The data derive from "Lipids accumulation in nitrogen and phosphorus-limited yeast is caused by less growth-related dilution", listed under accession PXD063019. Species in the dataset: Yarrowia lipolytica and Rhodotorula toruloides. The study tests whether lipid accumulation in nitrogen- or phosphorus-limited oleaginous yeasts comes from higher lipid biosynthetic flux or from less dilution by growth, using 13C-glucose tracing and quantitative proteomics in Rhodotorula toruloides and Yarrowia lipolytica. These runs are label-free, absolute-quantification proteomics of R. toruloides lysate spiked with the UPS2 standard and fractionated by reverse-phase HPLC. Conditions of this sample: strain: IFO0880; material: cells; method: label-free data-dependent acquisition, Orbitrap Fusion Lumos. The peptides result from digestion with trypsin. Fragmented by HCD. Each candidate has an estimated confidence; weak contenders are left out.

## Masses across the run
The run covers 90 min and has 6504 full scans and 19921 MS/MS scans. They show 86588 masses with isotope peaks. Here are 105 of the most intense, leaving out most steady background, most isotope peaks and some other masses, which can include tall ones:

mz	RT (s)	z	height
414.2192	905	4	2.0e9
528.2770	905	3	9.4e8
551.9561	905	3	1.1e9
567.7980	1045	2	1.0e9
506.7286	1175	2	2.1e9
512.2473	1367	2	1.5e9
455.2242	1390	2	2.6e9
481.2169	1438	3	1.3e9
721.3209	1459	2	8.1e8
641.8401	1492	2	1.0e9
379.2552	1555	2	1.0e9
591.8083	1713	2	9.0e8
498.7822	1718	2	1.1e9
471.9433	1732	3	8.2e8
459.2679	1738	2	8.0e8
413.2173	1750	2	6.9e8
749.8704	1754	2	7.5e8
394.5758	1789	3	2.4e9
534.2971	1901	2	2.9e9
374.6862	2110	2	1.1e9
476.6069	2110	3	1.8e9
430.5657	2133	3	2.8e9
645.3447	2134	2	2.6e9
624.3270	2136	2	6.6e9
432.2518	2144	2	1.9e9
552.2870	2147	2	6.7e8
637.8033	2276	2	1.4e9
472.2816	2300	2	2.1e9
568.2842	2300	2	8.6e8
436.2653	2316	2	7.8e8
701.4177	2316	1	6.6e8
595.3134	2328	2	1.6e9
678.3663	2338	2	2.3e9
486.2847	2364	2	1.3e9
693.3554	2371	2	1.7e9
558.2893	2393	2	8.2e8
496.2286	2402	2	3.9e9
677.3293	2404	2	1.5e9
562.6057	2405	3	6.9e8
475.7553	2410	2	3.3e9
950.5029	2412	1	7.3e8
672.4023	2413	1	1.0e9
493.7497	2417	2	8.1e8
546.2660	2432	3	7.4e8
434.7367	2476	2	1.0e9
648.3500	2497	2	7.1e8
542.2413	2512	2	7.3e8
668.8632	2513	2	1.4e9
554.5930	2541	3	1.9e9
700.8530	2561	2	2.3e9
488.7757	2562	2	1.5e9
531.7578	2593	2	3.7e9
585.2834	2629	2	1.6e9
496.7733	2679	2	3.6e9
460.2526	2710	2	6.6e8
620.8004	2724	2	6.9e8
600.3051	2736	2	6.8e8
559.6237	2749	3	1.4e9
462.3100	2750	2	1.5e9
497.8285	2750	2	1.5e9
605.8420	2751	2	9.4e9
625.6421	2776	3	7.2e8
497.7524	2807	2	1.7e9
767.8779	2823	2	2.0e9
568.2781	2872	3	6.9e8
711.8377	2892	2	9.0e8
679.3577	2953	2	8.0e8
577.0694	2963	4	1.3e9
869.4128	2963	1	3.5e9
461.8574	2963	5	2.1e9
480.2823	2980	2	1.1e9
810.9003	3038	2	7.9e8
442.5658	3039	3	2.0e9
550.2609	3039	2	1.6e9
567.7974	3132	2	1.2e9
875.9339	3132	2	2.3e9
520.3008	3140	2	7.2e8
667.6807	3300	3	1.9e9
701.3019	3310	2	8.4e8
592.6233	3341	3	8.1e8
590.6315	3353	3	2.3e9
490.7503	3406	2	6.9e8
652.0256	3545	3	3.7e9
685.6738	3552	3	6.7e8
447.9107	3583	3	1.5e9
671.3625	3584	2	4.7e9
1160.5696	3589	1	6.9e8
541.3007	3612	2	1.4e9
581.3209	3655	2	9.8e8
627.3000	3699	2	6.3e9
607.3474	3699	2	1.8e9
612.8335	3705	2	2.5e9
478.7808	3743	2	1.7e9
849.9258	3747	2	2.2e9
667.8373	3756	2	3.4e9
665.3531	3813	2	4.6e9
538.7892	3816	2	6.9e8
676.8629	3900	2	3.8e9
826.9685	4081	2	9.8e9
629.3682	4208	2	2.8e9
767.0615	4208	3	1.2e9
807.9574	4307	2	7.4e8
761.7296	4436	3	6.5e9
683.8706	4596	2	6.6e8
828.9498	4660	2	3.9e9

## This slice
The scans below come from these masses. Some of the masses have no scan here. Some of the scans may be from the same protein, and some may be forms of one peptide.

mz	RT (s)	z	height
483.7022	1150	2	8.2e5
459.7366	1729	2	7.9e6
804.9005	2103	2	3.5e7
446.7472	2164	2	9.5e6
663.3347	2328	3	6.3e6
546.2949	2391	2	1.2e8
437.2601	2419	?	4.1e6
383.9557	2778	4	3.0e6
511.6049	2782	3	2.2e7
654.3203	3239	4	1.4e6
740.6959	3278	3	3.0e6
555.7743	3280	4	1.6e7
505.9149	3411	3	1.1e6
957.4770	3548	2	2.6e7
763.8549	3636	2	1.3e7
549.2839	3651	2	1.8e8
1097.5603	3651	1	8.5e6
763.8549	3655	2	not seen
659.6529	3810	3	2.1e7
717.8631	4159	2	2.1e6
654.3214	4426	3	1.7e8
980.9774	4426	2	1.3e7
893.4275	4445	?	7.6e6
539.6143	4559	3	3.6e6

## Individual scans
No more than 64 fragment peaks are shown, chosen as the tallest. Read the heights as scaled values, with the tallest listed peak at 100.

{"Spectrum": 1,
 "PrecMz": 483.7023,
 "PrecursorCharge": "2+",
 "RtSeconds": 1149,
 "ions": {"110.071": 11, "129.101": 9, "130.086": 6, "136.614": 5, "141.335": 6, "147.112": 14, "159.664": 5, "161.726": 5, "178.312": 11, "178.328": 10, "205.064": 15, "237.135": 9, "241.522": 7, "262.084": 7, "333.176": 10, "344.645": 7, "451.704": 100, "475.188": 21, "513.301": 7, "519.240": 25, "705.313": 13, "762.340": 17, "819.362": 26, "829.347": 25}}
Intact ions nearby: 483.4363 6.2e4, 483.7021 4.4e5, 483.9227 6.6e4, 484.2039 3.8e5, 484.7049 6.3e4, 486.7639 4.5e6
Top hit: M[Oxidation]GGWGEGEK
Probability correct: 98%
Source protein: Endoplasmic oxidoreductin 1 (FGENESH: predicted gene_2.61, A0A0K3CCY4)
Peak annotations: {"129.10": "y1-H2O", "130.09": "y1-NH3", "147.11": "y1", "205.06": "b2", "262.08": "b3", "333.18": "y3", "451.70": "prec-CH4SO 2+", "475.19": "prec-NH3 2+", "519.24": "y5", "705.31": "y6", "762.34": "y7", "819.36": "y8"}

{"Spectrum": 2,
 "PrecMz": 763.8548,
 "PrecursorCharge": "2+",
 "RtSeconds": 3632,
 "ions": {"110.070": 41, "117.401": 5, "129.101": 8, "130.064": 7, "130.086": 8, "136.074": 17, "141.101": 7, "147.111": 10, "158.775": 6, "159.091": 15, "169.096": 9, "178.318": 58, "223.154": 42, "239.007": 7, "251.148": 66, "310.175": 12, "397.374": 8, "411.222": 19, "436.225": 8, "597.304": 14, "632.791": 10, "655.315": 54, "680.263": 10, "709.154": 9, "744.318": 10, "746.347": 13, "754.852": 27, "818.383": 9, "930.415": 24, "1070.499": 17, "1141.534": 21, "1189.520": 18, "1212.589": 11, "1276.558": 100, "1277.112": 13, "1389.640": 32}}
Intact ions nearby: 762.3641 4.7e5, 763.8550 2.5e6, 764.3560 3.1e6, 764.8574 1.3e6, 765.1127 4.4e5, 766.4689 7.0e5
Top hit: HLSDYQWWTYK
Probability correct: 99%
Source protein: BY PROTMAP: gi|647395945|emb|CDR37871.1| RHTO0S03e00496g1_1 [Rhodosporidium toruloides] (FGENESH: predicted gene_8.51, A0A0K3CIN2)
Peak annotations: {"110.07": "Imm-H", "129.10": "y1-H2O", "130.09": "y1-NH3", "136.07": "Imm-Y", "147.11": "y1", "159.09": "Imm-W", "223.15": "a2", "251.15": "b2", "310.18": "y2", "411.22": "y3", "597.30": "y4", "744.32": "b6", "754.85": "prec-H2O 2+", "930.42": "b7", "1189.52": "y8", "1276.56": "y9", "1389.64": "y10"}

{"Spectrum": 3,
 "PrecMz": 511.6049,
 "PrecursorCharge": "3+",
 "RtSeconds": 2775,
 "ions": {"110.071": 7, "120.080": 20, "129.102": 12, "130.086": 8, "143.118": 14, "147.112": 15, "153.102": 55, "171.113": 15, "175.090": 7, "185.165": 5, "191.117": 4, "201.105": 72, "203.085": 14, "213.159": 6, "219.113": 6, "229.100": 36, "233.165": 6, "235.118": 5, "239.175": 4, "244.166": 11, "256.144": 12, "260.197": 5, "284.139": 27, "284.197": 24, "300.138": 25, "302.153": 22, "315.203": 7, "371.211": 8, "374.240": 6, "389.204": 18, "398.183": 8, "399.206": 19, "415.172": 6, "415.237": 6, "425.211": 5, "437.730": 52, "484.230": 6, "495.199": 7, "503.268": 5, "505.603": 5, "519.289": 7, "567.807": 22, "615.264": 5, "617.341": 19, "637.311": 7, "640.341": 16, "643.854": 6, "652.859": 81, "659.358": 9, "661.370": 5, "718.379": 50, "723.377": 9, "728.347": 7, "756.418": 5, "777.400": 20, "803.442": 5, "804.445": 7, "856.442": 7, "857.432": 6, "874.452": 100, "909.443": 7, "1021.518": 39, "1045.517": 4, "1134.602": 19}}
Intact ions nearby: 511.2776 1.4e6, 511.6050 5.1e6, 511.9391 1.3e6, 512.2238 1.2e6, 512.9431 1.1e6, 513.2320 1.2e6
Top hit: PMAVIFPHEHNLK
Probability correct: 99%
Source protein: BY PROTMAP: gi|647395945|emb|CDR37871.1| RHTO0S03e00496g1_1 [Rhodosporidium toruloides] (FGENESH: predicted gene_8.51, A0A0K3CIN2)
Peak annotations: {"110.07": "Imm-H", "120.08": "Imm-F", "129.10": "y1-H2O", "130.09": "y1-NH3", "143.12": "int. AV-CO", "147.11": "y1", "171.11": "int. AV", "175.09": "int. MA-CO", "185.17": "int. VI-CO", "201.11": "a2", "203.09": "int. MA", "213.16": "int. VI", "229.10": "b2", "235.12": "int. PH", "260.20": "y2", "284.20": "int. AVI", "300.14": "b3", "302.15": "int. MAV", "371.21": "a4", "374.24": "y3", "389.20": "y6 2+", "399.21": "b4", "415.24": "int. MAVI", "437.73": "y7 2+", "505.60": "prec-H2O 3+", "567.81": "y9 2+", "615.26": "int. PHEHN", "617.34": "y10 2+", "637.31": "b11 2+", "640.34": "y5", "643.85": "y11-H2O 2+", "652.86": "y11 2+", "659.36": "b6", "718.38": "y12 2+", "728.35": "int. PHEHNL", "756.42": "b7", "777.40": "y6", "856.44": "y7-H2O", "857.43": "y7-NH3", "874.45": "y7", "1021.52": "y8", "1134.60": "y9"}

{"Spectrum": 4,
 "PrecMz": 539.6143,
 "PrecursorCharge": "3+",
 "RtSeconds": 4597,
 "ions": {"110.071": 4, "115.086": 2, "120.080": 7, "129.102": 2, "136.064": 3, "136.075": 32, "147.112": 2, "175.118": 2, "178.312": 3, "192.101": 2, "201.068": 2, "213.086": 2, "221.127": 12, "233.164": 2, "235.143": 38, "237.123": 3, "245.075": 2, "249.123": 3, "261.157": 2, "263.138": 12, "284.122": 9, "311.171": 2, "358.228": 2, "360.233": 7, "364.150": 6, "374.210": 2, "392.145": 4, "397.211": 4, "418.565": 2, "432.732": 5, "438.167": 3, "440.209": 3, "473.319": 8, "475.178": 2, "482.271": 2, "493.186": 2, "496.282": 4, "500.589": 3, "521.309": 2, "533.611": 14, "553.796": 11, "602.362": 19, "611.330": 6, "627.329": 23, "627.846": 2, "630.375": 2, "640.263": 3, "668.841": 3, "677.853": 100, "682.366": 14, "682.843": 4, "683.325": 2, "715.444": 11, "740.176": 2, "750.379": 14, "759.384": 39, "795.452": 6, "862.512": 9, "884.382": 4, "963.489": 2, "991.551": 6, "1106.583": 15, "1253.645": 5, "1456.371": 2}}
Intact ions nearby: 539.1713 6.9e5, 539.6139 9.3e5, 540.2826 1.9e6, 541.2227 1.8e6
Top hit: VYTFDEFIELGRK
Probability correct: 99%
Source protein: BY PROTMAP: gi|647395945|emb|CDR37871.1| RHTO0S03e00496g1_1 [Rhodosporidium toruloides] (FGENESH: predicted gene_8.51, A0A0K3CIN2)
Peak annotations: {"120.08": "Imm-F", "129.10": "y1-H2O", "136.08": "Imm-Y", "147.11": "y1", "221.13": "int. TF-CO", "233.16": "int. FI-CO", "235.14": "a2", "245.08": "int. DE", "249.12": "int. TF", "261.16": "int. FI", "263.14": "b2", "358.23": "y6 2+", "360.23": "y3", "364.15": "int. TFD", "392.15": "int. FDE", "473.32": "y4", "496.28": "y8 2+", "533.61": "prec-H2O 3+", "553.80": "y9 2+", "602.36": "y5", "627.33": "y10 2+", "668.84": "y11-H2O 2+", "677.85": "y11 2+", "715.44": "y6", "750.38": "y12-H2O 2+", "759.38": "y12 2+", "862.51": "y7", "884.38": "b7-H2O", "991.55": "y8", "1106.58": "y9", "1253.65": "y10"}

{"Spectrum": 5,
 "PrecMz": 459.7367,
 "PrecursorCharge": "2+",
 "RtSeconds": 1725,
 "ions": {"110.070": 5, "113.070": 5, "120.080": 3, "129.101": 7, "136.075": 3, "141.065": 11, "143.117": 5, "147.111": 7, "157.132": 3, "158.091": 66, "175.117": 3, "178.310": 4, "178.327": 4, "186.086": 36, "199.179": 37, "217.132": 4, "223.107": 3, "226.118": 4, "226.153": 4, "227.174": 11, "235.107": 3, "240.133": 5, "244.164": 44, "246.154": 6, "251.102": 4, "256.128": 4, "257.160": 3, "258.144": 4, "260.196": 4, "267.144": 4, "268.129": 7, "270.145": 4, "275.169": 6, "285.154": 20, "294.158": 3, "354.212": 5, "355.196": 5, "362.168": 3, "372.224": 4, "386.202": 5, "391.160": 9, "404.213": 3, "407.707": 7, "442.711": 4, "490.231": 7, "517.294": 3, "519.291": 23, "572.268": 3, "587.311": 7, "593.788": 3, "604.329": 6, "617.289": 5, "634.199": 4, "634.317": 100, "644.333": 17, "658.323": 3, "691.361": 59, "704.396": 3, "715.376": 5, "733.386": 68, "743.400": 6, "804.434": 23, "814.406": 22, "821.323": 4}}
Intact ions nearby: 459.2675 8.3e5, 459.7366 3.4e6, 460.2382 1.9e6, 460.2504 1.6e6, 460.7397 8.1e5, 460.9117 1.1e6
Top hit: NAVDFQPK
Probability correct: 99%
Source protein: Transketolase (AAT19DRAFT_15631, A0A2T0A7S1)
Peak annotations: {"120.08": "Imm-F", "129.10": "y1-H2O", "147.11": "y1", "158.09": "a2", "186.09": "b2", "226.12": "int. QP", "226.15": "y2-H2O", "244.16": "y2", "257.16": "a3", "267.14": "b3-H2O", "268.13": "b3-NH3", "285.15": "b3", "354.21": "y3-H2O", "355.20": "y3-NH3", "362.17": "int. VDF", "372.22": "y3", "391.16": "int. DFQ", "490.23": "int. VDFQ", "519.29": "y4", "617.29": "y5-NH3", "634.32": "y5", "715.38": "y6-H2O", "733.39": "y6", "804.43": "y7"}
Further peaks fit a co-eluting peptide: IISSIEQK (2+), giving b2 227.17, y2 275.17, y3 404.21, y4 517.29, y5 604.33, y6 691.36

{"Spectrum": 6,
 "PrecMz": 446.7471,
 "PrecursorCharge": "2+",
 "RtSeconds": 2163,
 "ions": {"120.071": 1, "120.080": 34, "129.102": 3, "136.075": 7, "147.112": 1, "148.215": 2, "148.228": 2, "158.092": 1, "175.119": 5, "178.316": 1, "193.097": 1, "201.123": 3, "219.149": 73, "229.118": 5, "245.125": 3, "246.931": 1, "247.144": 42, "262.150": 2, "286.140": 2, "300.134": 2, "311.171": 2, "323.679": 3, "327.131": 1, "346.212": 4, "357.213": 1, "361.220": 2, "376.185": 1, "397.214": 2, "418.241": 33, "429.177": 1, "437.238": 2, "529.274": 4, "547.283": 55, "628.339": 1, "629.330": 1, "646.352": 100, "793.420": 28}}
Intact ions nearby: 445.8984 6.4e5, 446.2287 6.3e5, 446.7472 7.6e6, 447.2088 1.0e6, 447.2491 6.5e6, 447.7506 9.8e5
Top hit: VFVEGVSR
Probability correct: 99%
Source protein: Glycosyltransferase family 90 protein (Rt10032_c09g3965, A0A511KHV0)
Peak annotations: {"120.08": "Imm-F", "158.09": "y1-NH3", "175.12": "y1", "201.12": "int. VE-CO", "219.15": "a2", "229.12": "int. VE", "245.13": "y2-NH3", "247.14": "b2", "262.15": "y2", "286.14": "int. VEG", "323.68": "y6 2+", "346.21": "b3", "361.22": "y3", "376.19": "int. FVE", "397.21": "y7 2+", "418.24": "y4", "529.27": "y5-H2O", "547.28": "y5", "628.34": "y6-H2O", "629.33": "y6-NH3", "646.35": "y6", "793.42": "y7"}

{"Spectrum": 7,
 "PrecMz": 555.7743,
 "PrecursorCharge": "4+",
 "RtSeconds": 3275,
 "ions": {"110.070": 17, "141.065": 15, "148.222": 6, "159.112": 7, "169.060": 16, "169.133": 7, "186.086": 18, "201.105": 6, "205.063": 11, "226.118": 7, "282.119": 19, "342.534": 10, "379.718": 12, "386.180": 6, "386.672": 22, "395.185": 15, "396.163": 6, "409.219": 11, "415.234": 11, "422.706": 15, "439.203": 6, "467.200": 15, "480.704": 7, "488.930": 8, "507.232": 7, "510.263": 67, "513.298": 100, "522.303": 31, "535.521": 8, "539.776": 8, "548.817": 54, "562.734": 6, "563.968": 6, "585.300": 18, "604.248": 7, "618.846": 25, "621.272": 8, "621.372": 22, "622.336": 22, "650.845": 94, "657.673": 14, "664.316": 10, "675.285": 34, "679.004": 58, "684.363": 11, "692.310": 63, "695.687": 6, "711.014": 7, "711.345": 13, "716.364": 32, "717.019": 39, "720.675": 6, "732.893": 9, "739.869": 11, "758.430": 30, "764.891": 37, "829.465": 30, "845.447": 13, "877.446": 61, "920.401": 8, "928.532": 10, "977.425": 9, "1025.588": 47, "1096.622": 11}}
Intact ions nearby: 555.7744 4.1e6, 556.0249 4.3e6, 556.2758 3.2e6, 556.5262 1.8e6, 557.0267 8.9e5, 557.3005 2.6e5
Top hit: ANSGHPGAPMGM[Oxidation]APVAHVLFSR
Probability correct: 99%
Source protein: Transketolase (AAT19DRAFT_15631, A0A2T0A7S1)
Peak annotations: {"110.07": "Imm-H", "169.06": "b2-NH3", "186.09": "b2", "205.06": "int. GM[Oxidation]", "226.12": "int. PGA", "282.12": "int. SGH", "342.53": "y9 3+", "379.72": "y6 2+", "386.18": "b9-H2O 2+", "386.67": "b9-NH3 2+", "395.19": "b9 2+", "396.16": "int. NSGH", "409.22": "y3", "415.23": "y7 2+", "439.20": "a5", "467.20": "b5", "480.70": "b11-NH3 2+", "510.26": "y14 3+", "513.30": "y9 2+", "522.30": "y4", "539.78": "prec-CH4SO 4+", "548.82": "y10 2+", "562.73": "b12 2+", "585.30": "y17 3+", "604.25": "b7-NH3", "618.85": "y12-CH4SO 2+", "621.27": "b7", "621.37": "y5", "622.34": "y11 2+", "650.85": "y12 2+", "664.32": "a8", "675.29": "b8-NH3", "679.00": "y20 3+", "684.36": "y13-CH4SO 2+", "692.31": "b8", "716.36": "y13 2+", "717.02": "y21 3+", "732.89": "y14-CH4SO 2+", "758.43": "y6", "764.89": "y14 2+", "829.47": "y7", "845.45": "y17-CH4SO 2+", "877.45": "y17 2+", "920.40": "b10", "928.53": "y8", "977.43": "b11", "1025.59": "y9", "1096.62": "y10"}

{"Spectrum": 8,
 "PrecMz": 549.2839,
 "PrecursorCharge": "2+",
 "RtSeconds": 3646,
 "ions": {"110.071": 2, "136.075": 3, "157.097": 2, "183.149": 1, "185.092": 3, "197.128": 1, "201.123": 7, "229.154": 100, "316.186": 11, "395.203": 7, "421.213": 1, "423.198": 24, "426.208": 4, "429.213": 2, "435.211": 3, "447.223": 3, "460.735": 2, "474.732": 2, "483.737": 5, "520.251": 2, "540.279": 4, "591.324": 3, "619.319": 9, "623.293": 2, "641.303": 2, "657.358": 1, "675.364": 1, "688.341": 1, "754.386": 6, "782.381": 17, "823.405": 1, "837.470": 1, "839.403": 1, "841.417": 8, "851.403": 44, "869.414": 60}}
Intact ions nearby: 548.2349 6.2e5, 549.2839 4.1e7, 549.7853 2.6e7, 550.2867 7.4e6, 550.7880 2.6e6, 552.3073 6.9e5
Top hit: DLGHPVYSPL
Probability correct: 99%
Source protein: Transketolase (AAT19DRAFT_15631, A0A2T0A7S1)
Peak annotations: {"110.07": "Imm-H", "136.08": "Imm-Y", "157.10": "int. SP-CO", "185.09": "int. SP", "197.13": "int. PV", "201.12": "a2", "229.15": "y2", "316.19": "y3", "395.20": "a4", "423.20": "b4", "426.21": "b8-H2O 2+", "435.21": "b8 2+", "447.22": "int. PVYS", "474.73": "b9-H2O 2+", "483.74": "b9 2+", "520.25": "b5", "540.28": "prec-H2O 2+", "591.32": "a6", "619.32": "b6", "657.36": "y6-H2O", "675.36": "y6", "754.39": "a7", "782.38": "b7", "841.42": "a8", "851.40": "b8-H2O", "869.41": "b8"}

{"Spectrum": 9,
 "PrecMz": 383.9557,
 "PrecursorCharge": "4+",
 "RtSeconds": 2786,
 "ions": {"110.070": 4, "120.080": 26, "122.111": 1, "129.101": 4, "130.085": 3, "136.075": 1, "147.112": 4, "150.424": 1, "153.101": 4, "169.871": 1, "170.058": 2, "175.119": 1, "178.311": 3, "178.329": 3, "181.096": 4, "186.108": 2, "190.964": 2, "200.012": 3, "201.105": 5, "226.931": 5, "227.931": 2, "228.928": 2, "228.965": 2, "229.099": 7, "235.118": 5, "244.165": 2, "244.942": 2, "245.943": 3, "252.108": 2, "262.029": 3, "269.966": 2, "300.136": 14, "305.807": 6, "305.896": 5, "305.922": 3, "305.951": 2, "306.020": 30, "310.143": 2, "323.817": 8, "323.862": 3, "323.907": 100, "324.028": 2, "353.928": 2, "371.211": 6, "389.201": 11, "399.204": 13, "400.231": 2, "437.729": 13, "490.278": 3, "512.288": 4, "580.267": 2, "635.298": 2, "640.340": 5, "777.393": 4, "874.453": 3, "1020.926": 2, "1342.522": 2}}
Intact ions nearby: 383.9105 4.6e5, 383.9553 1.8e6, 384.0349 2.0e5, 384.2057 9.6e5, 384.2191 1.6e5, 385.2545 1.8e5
Same neutral mass as scan 3, in a different charge state and at about the same time. Shared peaks include scan 3's b3, b4, y1, y5, y6, y6 2+, y7 and y7 2+.
Top hit: PMAVIFPHEHNLK
Probability correct: 99%
Source protein: BY PROTMAP: gi|647395945|emb|CDR37871.1| RHTO0S03e00496g1_1 [Rhodosporidium toruloides] (FGENESH: predicted gene_8.51, A0A0K3CIN2)
Peak annotations: {"110.07": "Imm-H", "120.08": "Imm-F", "129.10": "y1-H2O", "130.09": "y1-NH3", "147.11": "y1", "201.11": "a2", "229.10": "b2", "300.14": "b3", "371.21": "a4", "389.20": "y6 2+", "399.20": "b4", "437.73": "y7 2+", "512.29": "b5", "640.34": "y5", "777.39": "y6", "874.45": "y7"}

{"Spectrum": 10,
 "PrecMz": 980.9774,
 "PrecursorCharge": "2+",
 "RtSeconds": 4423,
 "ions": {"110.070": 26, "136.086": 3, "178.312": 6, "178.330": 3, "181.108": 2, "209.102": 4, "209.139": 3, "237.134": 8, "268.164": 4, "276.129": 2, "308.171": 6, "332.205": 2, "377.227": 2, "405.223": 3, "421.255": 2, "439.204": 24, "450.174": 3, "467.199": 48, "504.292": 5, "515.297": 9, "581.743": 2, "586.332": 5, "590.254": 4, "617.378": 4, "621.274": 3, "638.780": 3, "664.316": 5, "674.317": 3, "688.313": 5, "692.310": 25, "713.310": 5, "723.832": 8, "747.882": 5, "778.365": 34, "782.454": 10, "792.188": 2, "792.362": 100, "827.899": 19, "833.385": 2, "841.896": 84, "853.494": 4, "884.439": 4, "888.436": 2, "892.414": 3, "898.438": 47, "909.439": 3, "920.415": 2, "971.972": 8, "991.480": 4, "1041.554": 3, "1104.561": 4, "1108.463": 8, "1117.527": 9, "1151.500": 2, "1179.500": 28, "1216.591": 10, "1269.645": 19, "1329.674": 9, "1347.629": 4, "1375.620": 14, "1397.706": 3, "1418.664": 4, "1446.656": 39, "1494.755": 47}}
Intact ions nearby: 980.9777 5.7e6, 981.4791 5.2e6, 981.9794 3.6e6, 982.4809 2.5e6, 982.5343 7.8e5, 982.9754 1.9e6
Relative to scan 7, this peptide measures about 259.13 Da lighter. Shared peaks include scan 7's b5, b7 and b8. Shifted by that mass, divided by the ion's charge: that scan's y17 2+ to 747.88 (y15 2+ here).
Top hit: ANSGHPGAPMGMAPVAHVLF
Probability correct: 99%
Source protein: Transketolase (AAT19DRAFT_15631, A0A2T0A7S1)
Peak annotations: {"110.07": "Imm-H", "181.11": "int. AH-CO", "209.10": "int. AH", "209.14": "int. HV-CO", "237.13": "int. HV", "268.16": "int. APV", "308.17": "int. VAH", "405.22": "int. PVAH", "421.26": "int. AHVL", "439.20": "a5", "450.17": "b5-NH3", "467.20": "b5", "504.29": "int. PVAHV", "515.30": "y4", "581.74": "b13-NH3 2+", "586.33": "y5", "590.25": "b13 2+", "617.38": "int. PVAHVL", "621.27": "b7", "638.78": "b14 2+", "664.32": "a8", "688.31": "b15 2+", "692.31": "b8", "723.83": "b16 2+", "747.88": "y15 2+", "782.45": "y7", "792.36": "b17 2+", "833.39": "b18-NH3 2+", "841.90": "b18 2+", "853.49": "y8", "888.44": "y18 2+", "898.44": "b19 2+", "971.97": "prec-H2O 2+", "1041.55": "y10", "1108.46": "b12", "1151.50": "a13", "1179.50": "b13", "1269.65": "y12", "1347.63": "a15", "1375.62": "b15", "1397.71": "y14", "1418.66": "a16", "1446.66": "b16", "1494.76": "y15"}

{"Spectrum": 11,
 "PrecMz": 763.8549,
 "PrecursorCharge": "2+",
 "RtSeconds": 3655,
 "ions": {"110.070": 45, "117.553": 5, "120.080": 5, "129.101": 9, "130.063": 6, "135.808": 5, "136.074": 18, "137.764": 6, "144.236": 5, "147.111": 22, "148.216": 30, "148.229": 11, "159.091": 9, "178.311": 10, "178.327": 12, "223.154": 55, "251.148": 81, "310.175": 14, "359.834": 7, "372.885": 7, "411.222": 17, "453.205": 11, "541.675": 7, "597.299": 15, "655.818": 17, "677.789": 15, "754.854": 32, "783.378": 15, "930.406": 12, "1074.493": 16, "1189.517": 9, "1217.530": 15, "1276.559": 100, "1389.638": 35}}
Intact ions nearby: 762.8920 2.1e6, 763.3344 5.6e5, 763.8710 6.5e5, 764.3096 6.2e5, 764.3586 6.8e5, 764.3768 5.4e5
The same precursor as scan 2 and at about the same time. Shared peaks include that scan's b7, y1, y2, y3, y4, y8, y9 and y10.
Top hit: HLSDYQWWTYK
Probability correct: 99%
Source protein: BY PROTMAP: gi|647395945|emb|CDR37871.1| RHTO0S03e00496g1_1 [Rhodosporidium toruloides] (FGENESH: predicted gene_8.51, A0A0K3CIN2)
Peak annotations: {"110.07": "Imm-H", "129.10": "y1-H2O", "136.07": "Imm-Y", "147.11": "y1", "159.09": "Imm-W", "223.15": "a2", "251.15": "b2", "310.18": "y2", "411.22": "y3", "453.21": "b4", "597.30": "y4", "754.85": "prec-H2O 2+", "783.38": "y5", "930.41": "b7", "1074.49": "y7", "1189.52": "y8", "1217.53": "b9", "1276.56": "y9", "1389.64": "y10"}

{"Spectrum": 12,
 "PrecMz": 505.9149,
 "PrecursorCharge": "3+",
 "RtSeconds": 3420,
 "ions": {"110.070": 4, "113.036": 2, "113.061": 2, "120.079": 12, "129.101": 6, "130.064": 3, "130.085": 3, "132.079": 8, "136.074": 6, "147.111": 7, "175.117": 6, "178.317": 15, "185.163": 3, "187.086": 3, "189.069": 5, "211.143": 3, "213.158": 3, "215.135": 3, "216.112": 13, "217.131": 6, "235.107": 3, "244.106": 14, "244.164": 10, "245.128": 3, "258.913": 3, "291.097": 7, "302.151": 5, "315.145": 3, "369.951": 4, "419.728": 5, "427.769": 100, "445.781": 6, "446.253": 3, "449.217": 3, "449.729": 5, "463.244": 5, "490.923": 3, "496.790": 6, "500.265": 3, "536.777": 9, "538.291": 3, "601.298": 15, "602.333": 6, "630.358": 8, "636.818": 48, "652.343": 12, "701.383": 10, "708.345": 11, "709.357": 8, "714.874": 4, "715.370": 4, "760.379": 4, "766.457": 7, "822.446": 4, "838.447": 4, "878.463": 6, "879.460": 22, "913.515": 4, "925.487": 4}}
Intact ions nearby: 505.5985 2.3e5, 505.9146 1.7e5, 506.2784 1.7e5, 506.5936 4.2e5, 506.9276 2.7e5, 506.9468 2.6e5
Top hit: GWAEFSHAAVGIDR
Probability correct: 99%
Source protein: Transketolase (AAT19DRAFT_15631, A0A2T0A7S1)
Peak annotations: {"110.07": "Imm-H", "120.08": "Imm-F", "175.12": "y1", "216.11": "a2", "244.11": "b2", "315.15": "b3", "419.73": "y8 2+", "463.24": "y9 2+", "536.78": "y10 2+", "601.30": "y11 2+", "630.36": "y6", "636.82": "y12 2+", "701.38": "y7", "838.45": "y8", "925.49": "y9"}

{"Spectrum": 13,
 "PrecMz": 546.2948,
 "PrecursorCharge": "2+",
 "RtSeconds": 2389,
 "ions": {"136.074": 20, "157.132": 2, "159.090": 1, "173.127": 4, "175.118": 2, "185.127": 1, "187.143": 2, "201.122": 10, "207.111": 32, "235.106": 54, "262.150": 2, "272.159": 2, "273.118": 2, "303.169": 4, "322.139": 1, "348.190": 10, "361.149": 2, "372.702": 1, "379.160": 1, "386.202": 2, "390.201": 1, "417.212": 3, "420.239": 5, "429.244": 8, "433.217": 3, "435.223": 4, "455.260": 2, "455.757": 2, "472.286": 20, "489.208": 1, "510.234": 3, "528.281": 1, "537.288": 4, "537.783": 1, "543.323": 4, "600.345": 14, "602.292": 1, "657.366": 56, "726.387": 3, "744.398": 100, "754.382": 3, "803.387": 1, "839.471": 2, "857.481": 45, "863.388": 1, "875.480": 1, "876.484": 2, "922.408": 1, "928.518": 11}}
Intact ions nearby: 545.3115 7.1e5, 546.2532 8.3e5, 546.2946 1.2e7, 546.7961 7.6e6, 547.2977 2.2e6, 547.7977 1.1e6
Top hit: YALSGGAPISR
Probability correct: 99%
Source protein: BY PROTMAP: gi|647395945|emb|CDR37871.1| RHTO0S03e00496g1_1 [Rhodosporidium toruloides] (FGENESH: predicted gene_8.51, A0A0K3CIN2)
Peak annotations: {"136.07": "Imm-Y", "157.13": "int. AL-CO", "173.13": "int. LS-CO", "175.12": "y1", "185.13": "int. AL", "201.12": "int. LS", "207.11": "a2", "235.11": "b2", "262.15": "y2", "272.16": "int. ALS", "273.12": "int. SGGA", "348.19": "b3", "372.70": "y8 2+", "417.21": "b4-H2O", "420.24": "y9-H2O 2+", "429.24": "y9 2+", "435.22": "b4", "455.26": "y4-NH3", "455.76": "y10-H2O 2+", "472.29": "y4", "537.29": "prec-H2O 2+", "537.78": "prec-NH3 2+", "543.32": "y5", "600.35": "y6", "602.29": "b7-H2O", "657.37": "y7", "726.39": "y8-H2O", "744.40": "y8", "839.47": "y9-H2O", "857.48": "y9", "928.52": "y10"}

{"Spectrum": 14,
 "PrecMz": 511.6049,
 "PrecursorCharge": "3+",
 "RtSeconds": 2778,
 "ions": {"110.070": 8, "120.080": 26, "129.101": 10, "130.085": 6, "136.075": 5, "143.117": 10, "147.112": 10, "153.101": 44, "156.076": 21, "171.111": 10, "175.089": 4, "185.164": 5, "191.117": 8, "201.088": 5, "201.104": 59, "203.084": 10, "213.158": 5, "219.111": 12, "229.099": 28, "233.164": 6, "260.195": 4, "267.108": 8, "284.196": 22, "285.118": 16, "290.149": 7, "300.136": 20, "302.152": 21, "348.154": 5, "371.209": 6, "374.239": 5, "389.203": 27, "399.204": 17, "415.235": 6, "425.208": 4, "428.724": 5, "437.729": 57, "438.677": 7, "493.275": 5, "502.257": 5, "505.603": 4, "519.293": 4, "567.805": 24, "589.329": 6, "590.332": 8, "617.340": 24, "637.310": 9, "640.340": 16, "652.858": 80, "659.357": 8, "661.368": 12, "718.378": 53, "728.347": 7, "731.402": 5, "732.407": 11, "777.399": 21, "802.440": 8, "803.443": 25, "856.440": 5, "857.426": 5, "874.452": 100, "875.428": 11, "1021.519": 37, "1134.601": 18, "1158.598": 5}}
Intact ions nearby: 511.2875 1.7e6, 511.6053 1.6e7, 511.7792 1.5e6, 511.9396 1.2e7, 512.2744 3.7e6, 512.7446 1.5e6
The same precursor as scan 3 and at about the same time. The peaks in common include that scan's y7, y7 2+, y8, y9, y9 2+, y10 2+, y11 2+ and y12 2+.
Top hit: PMAVIFPHEHNLK
Probability correct: 99%
Source protein: BY PROTMAP: gi|647395945|emb|CDR37871.1| RHTO0S03e00496g1_1 [Rhodosporidium toruloides] (FGENESH: predicted gene_8.51, A0A0K3CIN2)
Peak annotations: {"110.07": "Imm-H", "120.08": "Imm-F", "129.10": "y1-H2O", "130.09": "y1-NH3", "143.12": "int. AV-CO", "147.11": "y1", "171.11": "int. AV", "175.09": "int. MA-CO", "185.16": "int. VI-CO", "201.10": "a2", "203.08": "int. MA", "213.16": "int. VI", "229.10": "b2", "260.20": "y2", "267.11": "int. HE", "284.20": "int. AVI", "300.14": "b3", "302.15": "int. MAV", "371.21": "a4", "374.24": "y3", "389.20": "y6 2+", "399.20": "b4", "415.24": "int. MAVI", "428.72": "y7-H2O 2+", "437.73": "y7 2+", "502.26": "y8-H2O 2+", "505.60": "prec-H2O 3+", "567.81": "y9 2+", "617.34": "y10 2+", "637.31": "b11 2+", "640.34": "y5", "652.86": "y11 2+", "659.36": "b6", "718.38": "y12 2+", "728.35": "int. PHEHNL", "777.40": "y6", "856.44": "y7-H2O", "857.43": "y7-NH3", "874.45": "y7", "1021.52": "y8", "1134.60": "y9"}

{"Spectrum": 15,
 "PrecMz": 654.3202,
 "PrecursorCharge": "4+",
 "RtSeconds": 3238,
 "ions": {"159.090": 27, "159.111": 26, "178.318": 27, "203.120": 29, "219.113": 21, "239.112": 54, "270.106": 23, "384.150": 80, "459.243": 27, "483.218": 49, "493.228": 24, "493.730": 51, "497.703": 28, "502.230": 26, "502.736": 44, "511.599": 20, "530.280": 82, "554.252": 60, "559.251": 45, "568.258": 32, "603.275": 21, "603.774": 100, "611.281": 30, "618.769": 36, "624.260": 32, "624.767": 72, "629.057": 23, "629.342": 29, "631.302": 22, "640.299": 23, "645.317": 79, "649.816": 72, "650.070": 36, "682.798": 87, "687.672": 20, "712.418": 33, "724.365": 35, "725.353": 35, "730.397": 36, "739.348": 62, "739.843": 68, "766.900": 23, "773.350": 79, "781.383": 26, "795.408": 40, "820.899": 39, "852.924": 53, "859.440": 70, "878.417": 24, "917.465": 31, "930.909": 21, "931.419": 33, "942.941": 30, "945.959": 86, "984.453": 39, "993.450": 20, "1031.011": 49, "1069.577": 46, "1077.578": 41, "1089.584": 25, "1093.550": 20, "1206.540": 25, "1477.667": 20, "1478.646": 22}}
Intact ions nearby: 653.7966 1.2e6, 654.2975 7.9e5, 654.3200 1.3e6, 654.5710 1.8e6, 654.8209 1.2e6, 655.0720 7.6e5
Top hit: THDSIGLGEDGPTHQPIETVAHFR
Probability correct: 99%
Source protein: Transketolase (AAT19DRAFT_15631, A0A2T0A7S1)
Peak annotations: {"239.11": "b2", "270.11": "int. DGP", "459.24": "y3", "511.60": "y13 3+", "530.28": "y4", "554.25": "b5", "611.28": "b6", "629.06": "y23 4+", "629.34": "y5", "649.82": "prec-H2O 4+", "650.07": "prec-NH3 4+", "687.67": "y19 3+", "724.37": "b7", "730.40": "y6", "766.90": "y13 2+", "773.35": "b15 2+", "781.38": "b8", "795.41": "y14 2+", "852.92": "y15 2+", "859.44": "y7", "878.42": "b17 2+", "917.47": "y16 2+", "942.94": "b18 2+", "945.96": "y17 2+", "984.45": "b19-H2O 2+", "993.45": "b19 2+", "1031.01": "y19 2+", "1069.58": "y9"}

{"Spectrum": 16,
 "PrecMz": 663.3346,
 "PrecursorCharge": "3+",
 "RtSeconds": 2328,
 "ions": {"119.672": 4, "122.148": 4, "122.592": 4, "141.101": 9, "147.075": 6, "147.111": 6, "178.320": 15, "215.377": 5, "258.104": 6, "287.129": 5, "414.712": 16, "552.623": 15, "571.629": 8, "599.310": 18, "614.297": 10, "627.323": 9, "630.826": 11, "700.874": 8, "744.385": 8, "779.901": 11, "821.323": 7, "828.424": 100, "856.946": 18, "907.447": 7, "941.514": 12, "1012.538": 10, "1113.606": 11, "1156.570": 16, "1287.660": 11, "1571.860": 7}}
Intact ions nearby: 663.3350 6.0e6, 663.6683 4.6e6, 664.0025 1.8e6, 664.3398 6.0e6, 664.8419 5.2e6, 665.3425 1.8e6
Top hit: SSTGPASLSSTALPSHTSATK
Probability correct: 99%
Source protein: FGENESH: predicted gene_5.20 protein (FGENESH: predicted gene_5.20, A0A0K3CA34)
Peak annotations: {"147.08": "a2", "147.11": "y1", "258.10": "b3-H2O", "414.71": "y8 2+", "571.63": "y18 3+", "700.87": "y14 2+", "744.39": "y15 2+", "779.90": "y16 2+", "828.42": "y8", "856.95": "y18 2+", "941.51": "y9", "1012.54": "y10", "1113.61": "y11", "1287.66": "y13"}

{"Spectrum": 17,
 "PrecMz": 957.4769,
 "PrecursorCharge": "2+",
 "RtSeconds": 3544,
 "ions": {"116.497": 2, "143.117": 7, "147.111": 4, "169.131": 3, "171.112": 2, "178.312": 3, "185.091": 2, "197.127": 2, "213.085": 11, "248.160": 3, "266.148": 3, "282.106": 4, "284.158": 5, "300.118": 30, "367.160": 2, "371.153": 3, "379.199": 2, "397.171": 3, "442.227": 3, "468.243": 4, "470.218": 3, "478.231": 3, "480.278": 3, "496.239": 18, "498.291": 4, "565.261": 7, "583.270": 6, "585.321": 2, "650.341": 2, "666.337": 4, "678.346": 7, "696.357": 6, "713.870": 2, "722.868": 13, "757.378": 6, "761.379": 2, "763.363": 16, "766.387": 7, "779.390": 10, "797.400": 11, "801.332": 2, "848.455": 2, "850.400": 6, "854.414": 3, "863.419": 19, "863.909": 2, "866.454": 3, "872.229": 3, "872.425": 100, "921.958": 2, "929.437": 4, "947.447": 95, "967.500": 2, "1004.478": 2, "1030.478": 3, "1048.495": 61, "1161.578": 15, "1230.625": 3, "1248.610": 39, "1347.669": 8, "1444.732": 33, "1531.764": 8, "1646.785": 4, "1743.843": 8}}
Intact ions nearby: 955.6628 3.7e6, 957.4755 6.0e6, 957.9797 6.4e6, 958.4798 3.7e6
Top hit: AVPDSPVSLTPSPTGEMTK
Probability correct: 99%
Source protein: BY PROTMAP: gi|472588551|gb|EMS26023.1| Zn(2)-C6 transcription factor [Rhodosporidium toruloides NP11] gi|647396340|emb|CDR38431.1| RHTO0S03e09450g1_1 [Rhodosporidium toruloides] (FGENESH: predicted gene_1.482, A0A0K3CBV3)
Peak annotations: {"143.12": "a2", "147.11": "y1", "169.13": "int. VP-CO", "171.11": "b2", "185.09": "int. SP", "197.13": "int. VP", "213.09": "int. PD", "248.16": "y2", "266.15": "int. SPV-H2O", "282.11": "int. PDS-H2O", "284.16": "int. SPV", "300.12": "int. PDS", "379.20": "y3", "397.17": "int. PDSP", "442.23": "a5", "470.22": "b5", "496.24": "int. PDSPV", "498.29": "int. PVSLT", "565.26": "y5", "583.27": "int. PDSPVS", "666.34": "b7", "713.87": "y14-H2O 2+", "722.87": "y14 2+", "757.38": "y15-H2O 2+", "763.36": "y7", "766.39": "y15 2+", "848.46": "b9-H2O", "850.40": "y8", "863.42": "y17-H2O 2+", "863.91": "y17-NH3 2+", "866.45": "b9", "872.43": "y17 2+", "921.96": "y18 2+", "929.44": "y9-H2O", "947.45": "y9", "967.50": "b10", "1030.48": "y10-H2O", "1048.50": "y10", "1161.58": "y11", "1230.63": "b13-H2O", "1248.61": "y12", "1347.67": "y13", "1444.73": "y14", "1531.76": "y15", "1646.79": "y16", "1743.84": "y17"}

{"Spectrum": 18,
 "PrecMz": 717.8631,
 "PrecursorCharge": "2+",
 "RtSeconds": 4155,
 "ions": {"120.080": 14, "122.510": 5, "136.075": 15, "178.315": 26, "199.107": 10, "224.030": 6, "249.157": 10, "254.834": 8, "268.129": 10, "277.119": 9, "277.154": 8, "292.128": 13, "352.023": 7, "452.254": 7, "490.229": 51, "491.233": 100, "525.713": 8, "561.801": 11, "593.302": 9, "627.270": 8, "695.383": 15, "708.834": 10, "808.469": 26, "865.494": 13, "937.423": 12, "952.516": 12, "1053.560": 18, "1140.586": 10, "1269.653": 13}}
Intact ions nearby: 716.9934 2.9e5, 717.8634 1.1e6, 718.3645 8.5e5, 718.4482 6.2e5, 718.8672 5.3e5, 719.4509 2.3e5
Top hit: DRPVGGLLGSTSEF
Probability correct: 99%
Source protein: BY PROTMAP: gi|472583503|gb|EMS21136.1| protein of RNA polymerase III Rpc4 family [Rhodosporidium toruloides NP11] gi|647396866|emb|CDR39503.1| RHTO0S04e05820g1_1 [Rhodosporidium toruloides] (FGENESH: predicted gene_1.243, A0A0K3C6W0)
Peak annotations: {"120.08": "Imm-F", "277.12": "y2-H2O", "561.80": "b12-H2O 2+", "627.27": "y6", "695.38": "b7", "808.47": "b8", "865.49": "b9", "952.52": "b10", "1053.56": "b11", "1140.59": "b12", "1269.65": "b13"}

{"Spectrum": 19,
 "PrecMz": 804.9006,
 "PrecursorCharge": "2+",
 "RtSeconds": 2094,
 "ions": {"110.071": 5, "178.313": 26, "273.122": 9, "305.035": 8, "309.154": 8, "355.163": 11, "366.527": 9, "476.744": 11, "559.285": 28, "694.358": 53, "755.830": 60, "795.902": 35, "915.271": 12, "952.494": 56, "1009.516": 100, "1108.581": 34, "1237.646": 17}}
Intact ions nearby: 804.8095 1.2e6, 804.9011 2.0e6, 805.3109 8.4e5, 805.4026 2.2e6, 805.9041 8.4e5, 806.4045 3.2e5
Top hit: QGSVEVGPPAQPGETR
Probability correct: 90%
Source protein: BY PROTMAP: gi|647395945|emb|CDR37871.1| RHTO0S03e00496g1_1 [Rhodosporidium toruloides] (FGENESH: predicted gene_8.51, A0A0K3CIN2)
Peak annotations: {"273.12": "b3", "355.16": "b4-NH3", "476.74": "y9 2+", "559.29": "y5", "795.90": "prec-H2O 2+", "952.49": "y9", "1009.52": "y10", "1108.58": "y11"}

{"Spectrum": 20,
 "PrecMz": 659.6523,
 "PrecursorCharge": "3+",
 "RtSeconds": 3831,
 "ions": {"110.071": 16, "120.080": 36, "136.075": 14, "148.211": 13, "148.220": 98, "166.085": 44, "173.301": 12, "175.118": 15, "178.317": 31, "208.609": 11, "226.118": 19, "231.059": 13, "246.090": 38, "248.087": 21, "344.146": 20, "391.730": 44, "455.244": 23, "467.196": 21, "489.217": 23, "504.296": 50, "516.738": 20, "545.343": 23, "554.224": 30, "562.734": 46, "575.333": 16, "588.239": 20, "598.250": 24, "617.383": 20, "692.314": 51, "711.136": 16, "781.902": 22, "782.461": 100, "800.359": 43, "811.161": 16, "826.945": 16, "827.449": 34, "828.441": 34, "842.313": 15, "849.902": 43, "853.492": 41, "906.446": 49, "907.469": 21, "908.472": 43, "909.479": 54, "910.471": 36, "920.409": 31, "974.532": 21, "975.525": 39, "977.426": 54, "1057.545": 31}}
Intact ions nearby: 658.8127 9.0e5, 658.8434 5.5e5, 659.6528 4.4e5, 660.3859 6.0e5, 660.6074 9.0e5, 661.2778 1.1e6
Against scan 10, the neutral mass is about 15.99 Da heavier. The peaks in common include that scan's b5, b8, y7 and y8. Moved by the same mass, divided by the ion's charge: that scan's b13 2+ to 598.25, b17 2+ to 800.36, b18 2+ to 849.90, b19 2+ to 906.45, y10 to 1057.55.
Top hit: ANSGHPGAPMGM[Oxidation]APVAHVLF
Probability correct: 90%
Source protein: Transketolase (AAT19DRAFT_15631, A0A2T0A7S1)
Peak annotations: {"110.07": "Imm-H", "120.08": "Imm-F", "166.09": "y1", "226.12": "int. PGA", "391.73": "y7 2+", "467.20": "b5", "489.22": "b11 2+", "504.30": "int. PVAHV", "554.22": "b12-NH3 2+", "562.73": "b12 2+", "598.25": "b13 2+", "692.31": "b8", "782.46": "y7", "800.36": "b17 2+", "849.90": "b18 2+", "853.49": "y8", "906.45": "b19 2+", "920.41": "b10", "977.43": "b11", "1057.55": "y10"}

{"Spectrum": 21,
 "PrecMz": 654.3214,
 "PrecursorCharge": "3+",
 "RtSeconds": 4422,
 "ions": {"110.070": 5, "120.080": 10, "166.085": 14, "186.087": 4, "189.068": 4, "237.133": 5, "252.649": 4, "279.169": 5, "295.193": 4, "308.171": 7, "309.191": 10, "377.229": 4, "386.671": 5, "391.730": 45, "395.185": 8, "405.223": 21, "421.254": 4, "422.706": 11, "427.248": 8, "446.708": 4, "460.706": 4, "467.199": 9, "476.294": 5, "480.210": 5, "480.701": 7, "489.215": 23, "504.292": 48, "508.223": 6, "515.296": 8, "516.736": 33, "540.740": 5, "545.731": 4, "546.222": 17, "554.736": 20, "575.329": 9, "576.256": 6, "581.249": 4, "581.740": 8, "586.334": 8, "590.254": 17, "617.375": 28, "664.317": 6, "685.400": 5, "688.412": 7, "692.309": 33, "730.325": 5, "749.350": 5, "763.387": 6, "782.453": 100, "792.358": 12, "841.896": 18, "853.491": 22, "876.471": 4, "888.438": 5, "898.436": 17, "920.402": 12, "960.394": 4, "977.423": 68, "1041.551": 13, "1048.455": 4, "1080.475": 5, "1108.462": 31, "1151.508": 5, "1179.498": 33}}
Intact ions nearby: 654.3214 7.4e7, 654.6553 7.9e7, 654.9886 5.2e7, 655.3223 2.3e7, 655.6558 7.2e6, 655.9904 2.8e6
Same neutral mass as scan 10, in a different charge state and at about the same time. The peaks in common include scan 10's b18 2+, b19 2+, y4, y5, y7, y8, y10 and y18 2+.
Top hit: ANSGHPGAPMGMAPVAHVLF
Probability correct: 99%
Source protein: Transketolase (AAT19DRAFT_15631, A0A2T0A7S1)
Peak annotations: {"110.07": "Imm-H", "120.08": "Imm-F", "166.09": "y1", "186.09": "b2", "189.07": "int. MG", "237.13": "int. HV", "279.17": "y2", "308.17": "int. VAH", "386.67": "b9-NH3 2+", "391.73": "y7 2+", "395.19": "b9 2+", "405.22": "int. PVAH", "421.25": "int. AHVL", "427.25": "y8 2+", "460.71": "b10 2+", "467.20": "b5", "480.21": "b11-H2O 2+", "480.70": "b11-NH3 2+", "489.22": "b11 2+", "504.29": "int. PVAHV", "515.30": "y4", "545.73": "b12-H2O 2+", "546.22": "b12-NH3 2+", "554.74": "b12 2+", "581.25": "b13-H2O 2+", "581.74": "b13-NH3 2+", "586.33": "y5", "590.25": "b13 2+", "617.38": "int. PVAHVL", "664.32": "a8", "685.40": "y6", "692.31": "b8", "782.45": "y7", "792.36": "b17 2+", "841.90": "b18 2+", "853.49": "y8", "888.44": "y18 2+", "898.44": "b19 2+", "920.40": "b10", "960.39": "b11-NH3", "977.42": "b11", "1041.55": "y10", "1080.48": "a12", "1108.46": "b12", "1151.51": "a13", "1179.50": "b13"}

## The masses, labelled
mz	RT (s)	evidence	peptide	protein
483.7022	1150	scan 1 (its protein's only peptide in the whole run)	M[Oxidation]GGWGEGEK	Endoplasmic oxidoreductin 1 (A0A0K3CCY4) (rests on one peptide)
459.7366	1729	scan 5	NAVDFQPK	Transketolase (A0A2T0A7S1)
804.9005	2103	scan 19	QGSVEVGPPAQPGETR	BY PROTMAP: gi|647395945|emb|CDR37871.1| RHTO0S03e00496g1_1 [Rhodosporidium toruloides] (A0A0K3CIN2)
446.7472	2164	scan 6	VFVEGVSR	Glycosyltransferase family 90 protein (A0A511KHV0)
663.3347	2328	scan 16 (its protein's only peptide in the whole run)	SSTGPASLSSTALPSHTSATK	FGENESH: predicted gene_5.20 protein (A0A0K3CA34) (rests on one peptide)
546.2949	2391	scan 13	YALSGGAPISR	BY PROTMAP: gi|647395945|emb|CDR37871.1| RHTO0S03e00496g1_1 [Rhodosporidium toruloides] (A0A0K3CIN2)
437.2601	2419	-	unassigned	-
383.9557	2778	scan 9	PMAVIFPHEHNLK	BY PROTMAP: gi|647395945|emb|CDR37871.1| RHTO0S03e00496g1_1 [Rhodosporidium toruloides] (A0A0K3CIN2)
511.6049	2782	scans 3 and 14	PMAVIFPHEHNLK	BY PROTMAP: gi|647395945|emb|CDR37871.1| RHTO0S03e00496g1_1 [Rhodosporidium toruloides] (A0A0K3CIN2)
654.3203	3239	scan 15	THDSIGLGEDGPTHQPIETVAHFR	Transketolase (A0A2T0A7S1)
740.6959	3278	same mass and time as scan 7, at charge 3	ANSGHPGAPMGM[Oxidation]APVAHVLFSR	Transketolase (A0A2T0A7S1)
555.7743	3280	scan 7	ANSGHPGAPMGM[Oxidation]APVAHVLFSR	Transketolase (A0A2T0A7S1)
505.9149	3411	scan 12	GWAEFSHAAVGIDR	Transketolase (A0A2T0A7S1)
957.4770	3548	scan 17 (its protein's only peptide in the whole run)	AVPDSPVSLTPSPTGEMTK	BY PROTMAP: gi|472588551|gb|EMS26023.1| Zn(2)-C6 transcription factor [Rhodosporidium toruloides NP11] gi|647396340|emb|CDR38431.1| RHTO0S03e09450g1_1 [Rhodosporidium toruloides] (A0A0K3CBV3) (rests on one peptide)
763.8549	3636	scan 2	HLSDYQWWTYK	BY PROTMAP: gi|647395945|emb|CDR37871.1| RHTO0S03e00496g1_1 [Rhodosporidium toruloides] (A0A0K3CIN2)
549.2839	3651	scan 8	DLGHPVYSPL	Transketolase (A0A2T0A7S1)
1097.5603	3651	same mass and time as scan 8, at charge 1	DLGHPVYSPL	Transketolase (A0A2T0A7S1)
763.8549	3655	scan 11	HLSDYQWWTYK	BY PROTMAP: gi|647395945|emb|CDR37871.1| RHTO0S03e00496g1_1 [Rhodosporidium toruloides] (A0A0K3CIN2)
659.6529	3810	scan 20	ANSGHPGAPMGM[Oxidation]APVAHVLF	Transketolase (A0A2T0A7S1)
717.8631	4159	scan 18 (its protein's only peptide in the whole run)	DRPVGGLLGSTSEF	BY PROTMAP: gi|472583503|gb|EMS21136.1| protein of RNA polymerase III Rpc4 family [Rhodosporidium toruloides NP11] gi|647396866|emb|CDR39503.1| RHTO0S04e05820g1_1 [Rhodosporidium toruloides] (A0A0K3C6W0) (rests on one peptide)
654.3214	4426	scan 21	ANSGHPGAPMGMAPVAHVLF	Transketolase (A0A2T0A7S1)
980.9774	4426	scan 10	ANSGHPGAPMGMAPVAHVLF	Transketolase (A0A2T0A7S1)
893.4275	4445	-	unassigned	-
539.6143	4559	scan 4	VYTFDEFIELGRK	BY PROTMAP: gi|647395945|emb|CDR37871.1| RHTO0S03e00496g1_1 [Rhodosporidium toruloides] (A0A0K3CIN2)

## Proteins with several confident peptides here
- Scans 2, 3, 4, 9, 11, 13, 14 and 19: 5 peptides of BY PROTMAP: gi|647395945|emb|CDR37871.1| RHTO0S03e00496g1_1 [Rhodosporidium toruloides] (FGENESH: predicted gene_8.51, A0A0K3CIN2). These scans cover residues 6-21, 95-105, 227-239, 416-426 and 584-596 of its 681 residues.
- Scans 5, 7, 8, 10, 12, 15, 20 and 21: 6 peptides of Transketolase (AAT19DRAFT_15631, A0A2T0A7S1). These scans cover residues 27-48, 395-402, 471-494, 625-638 and 672-681 of its 687 residues.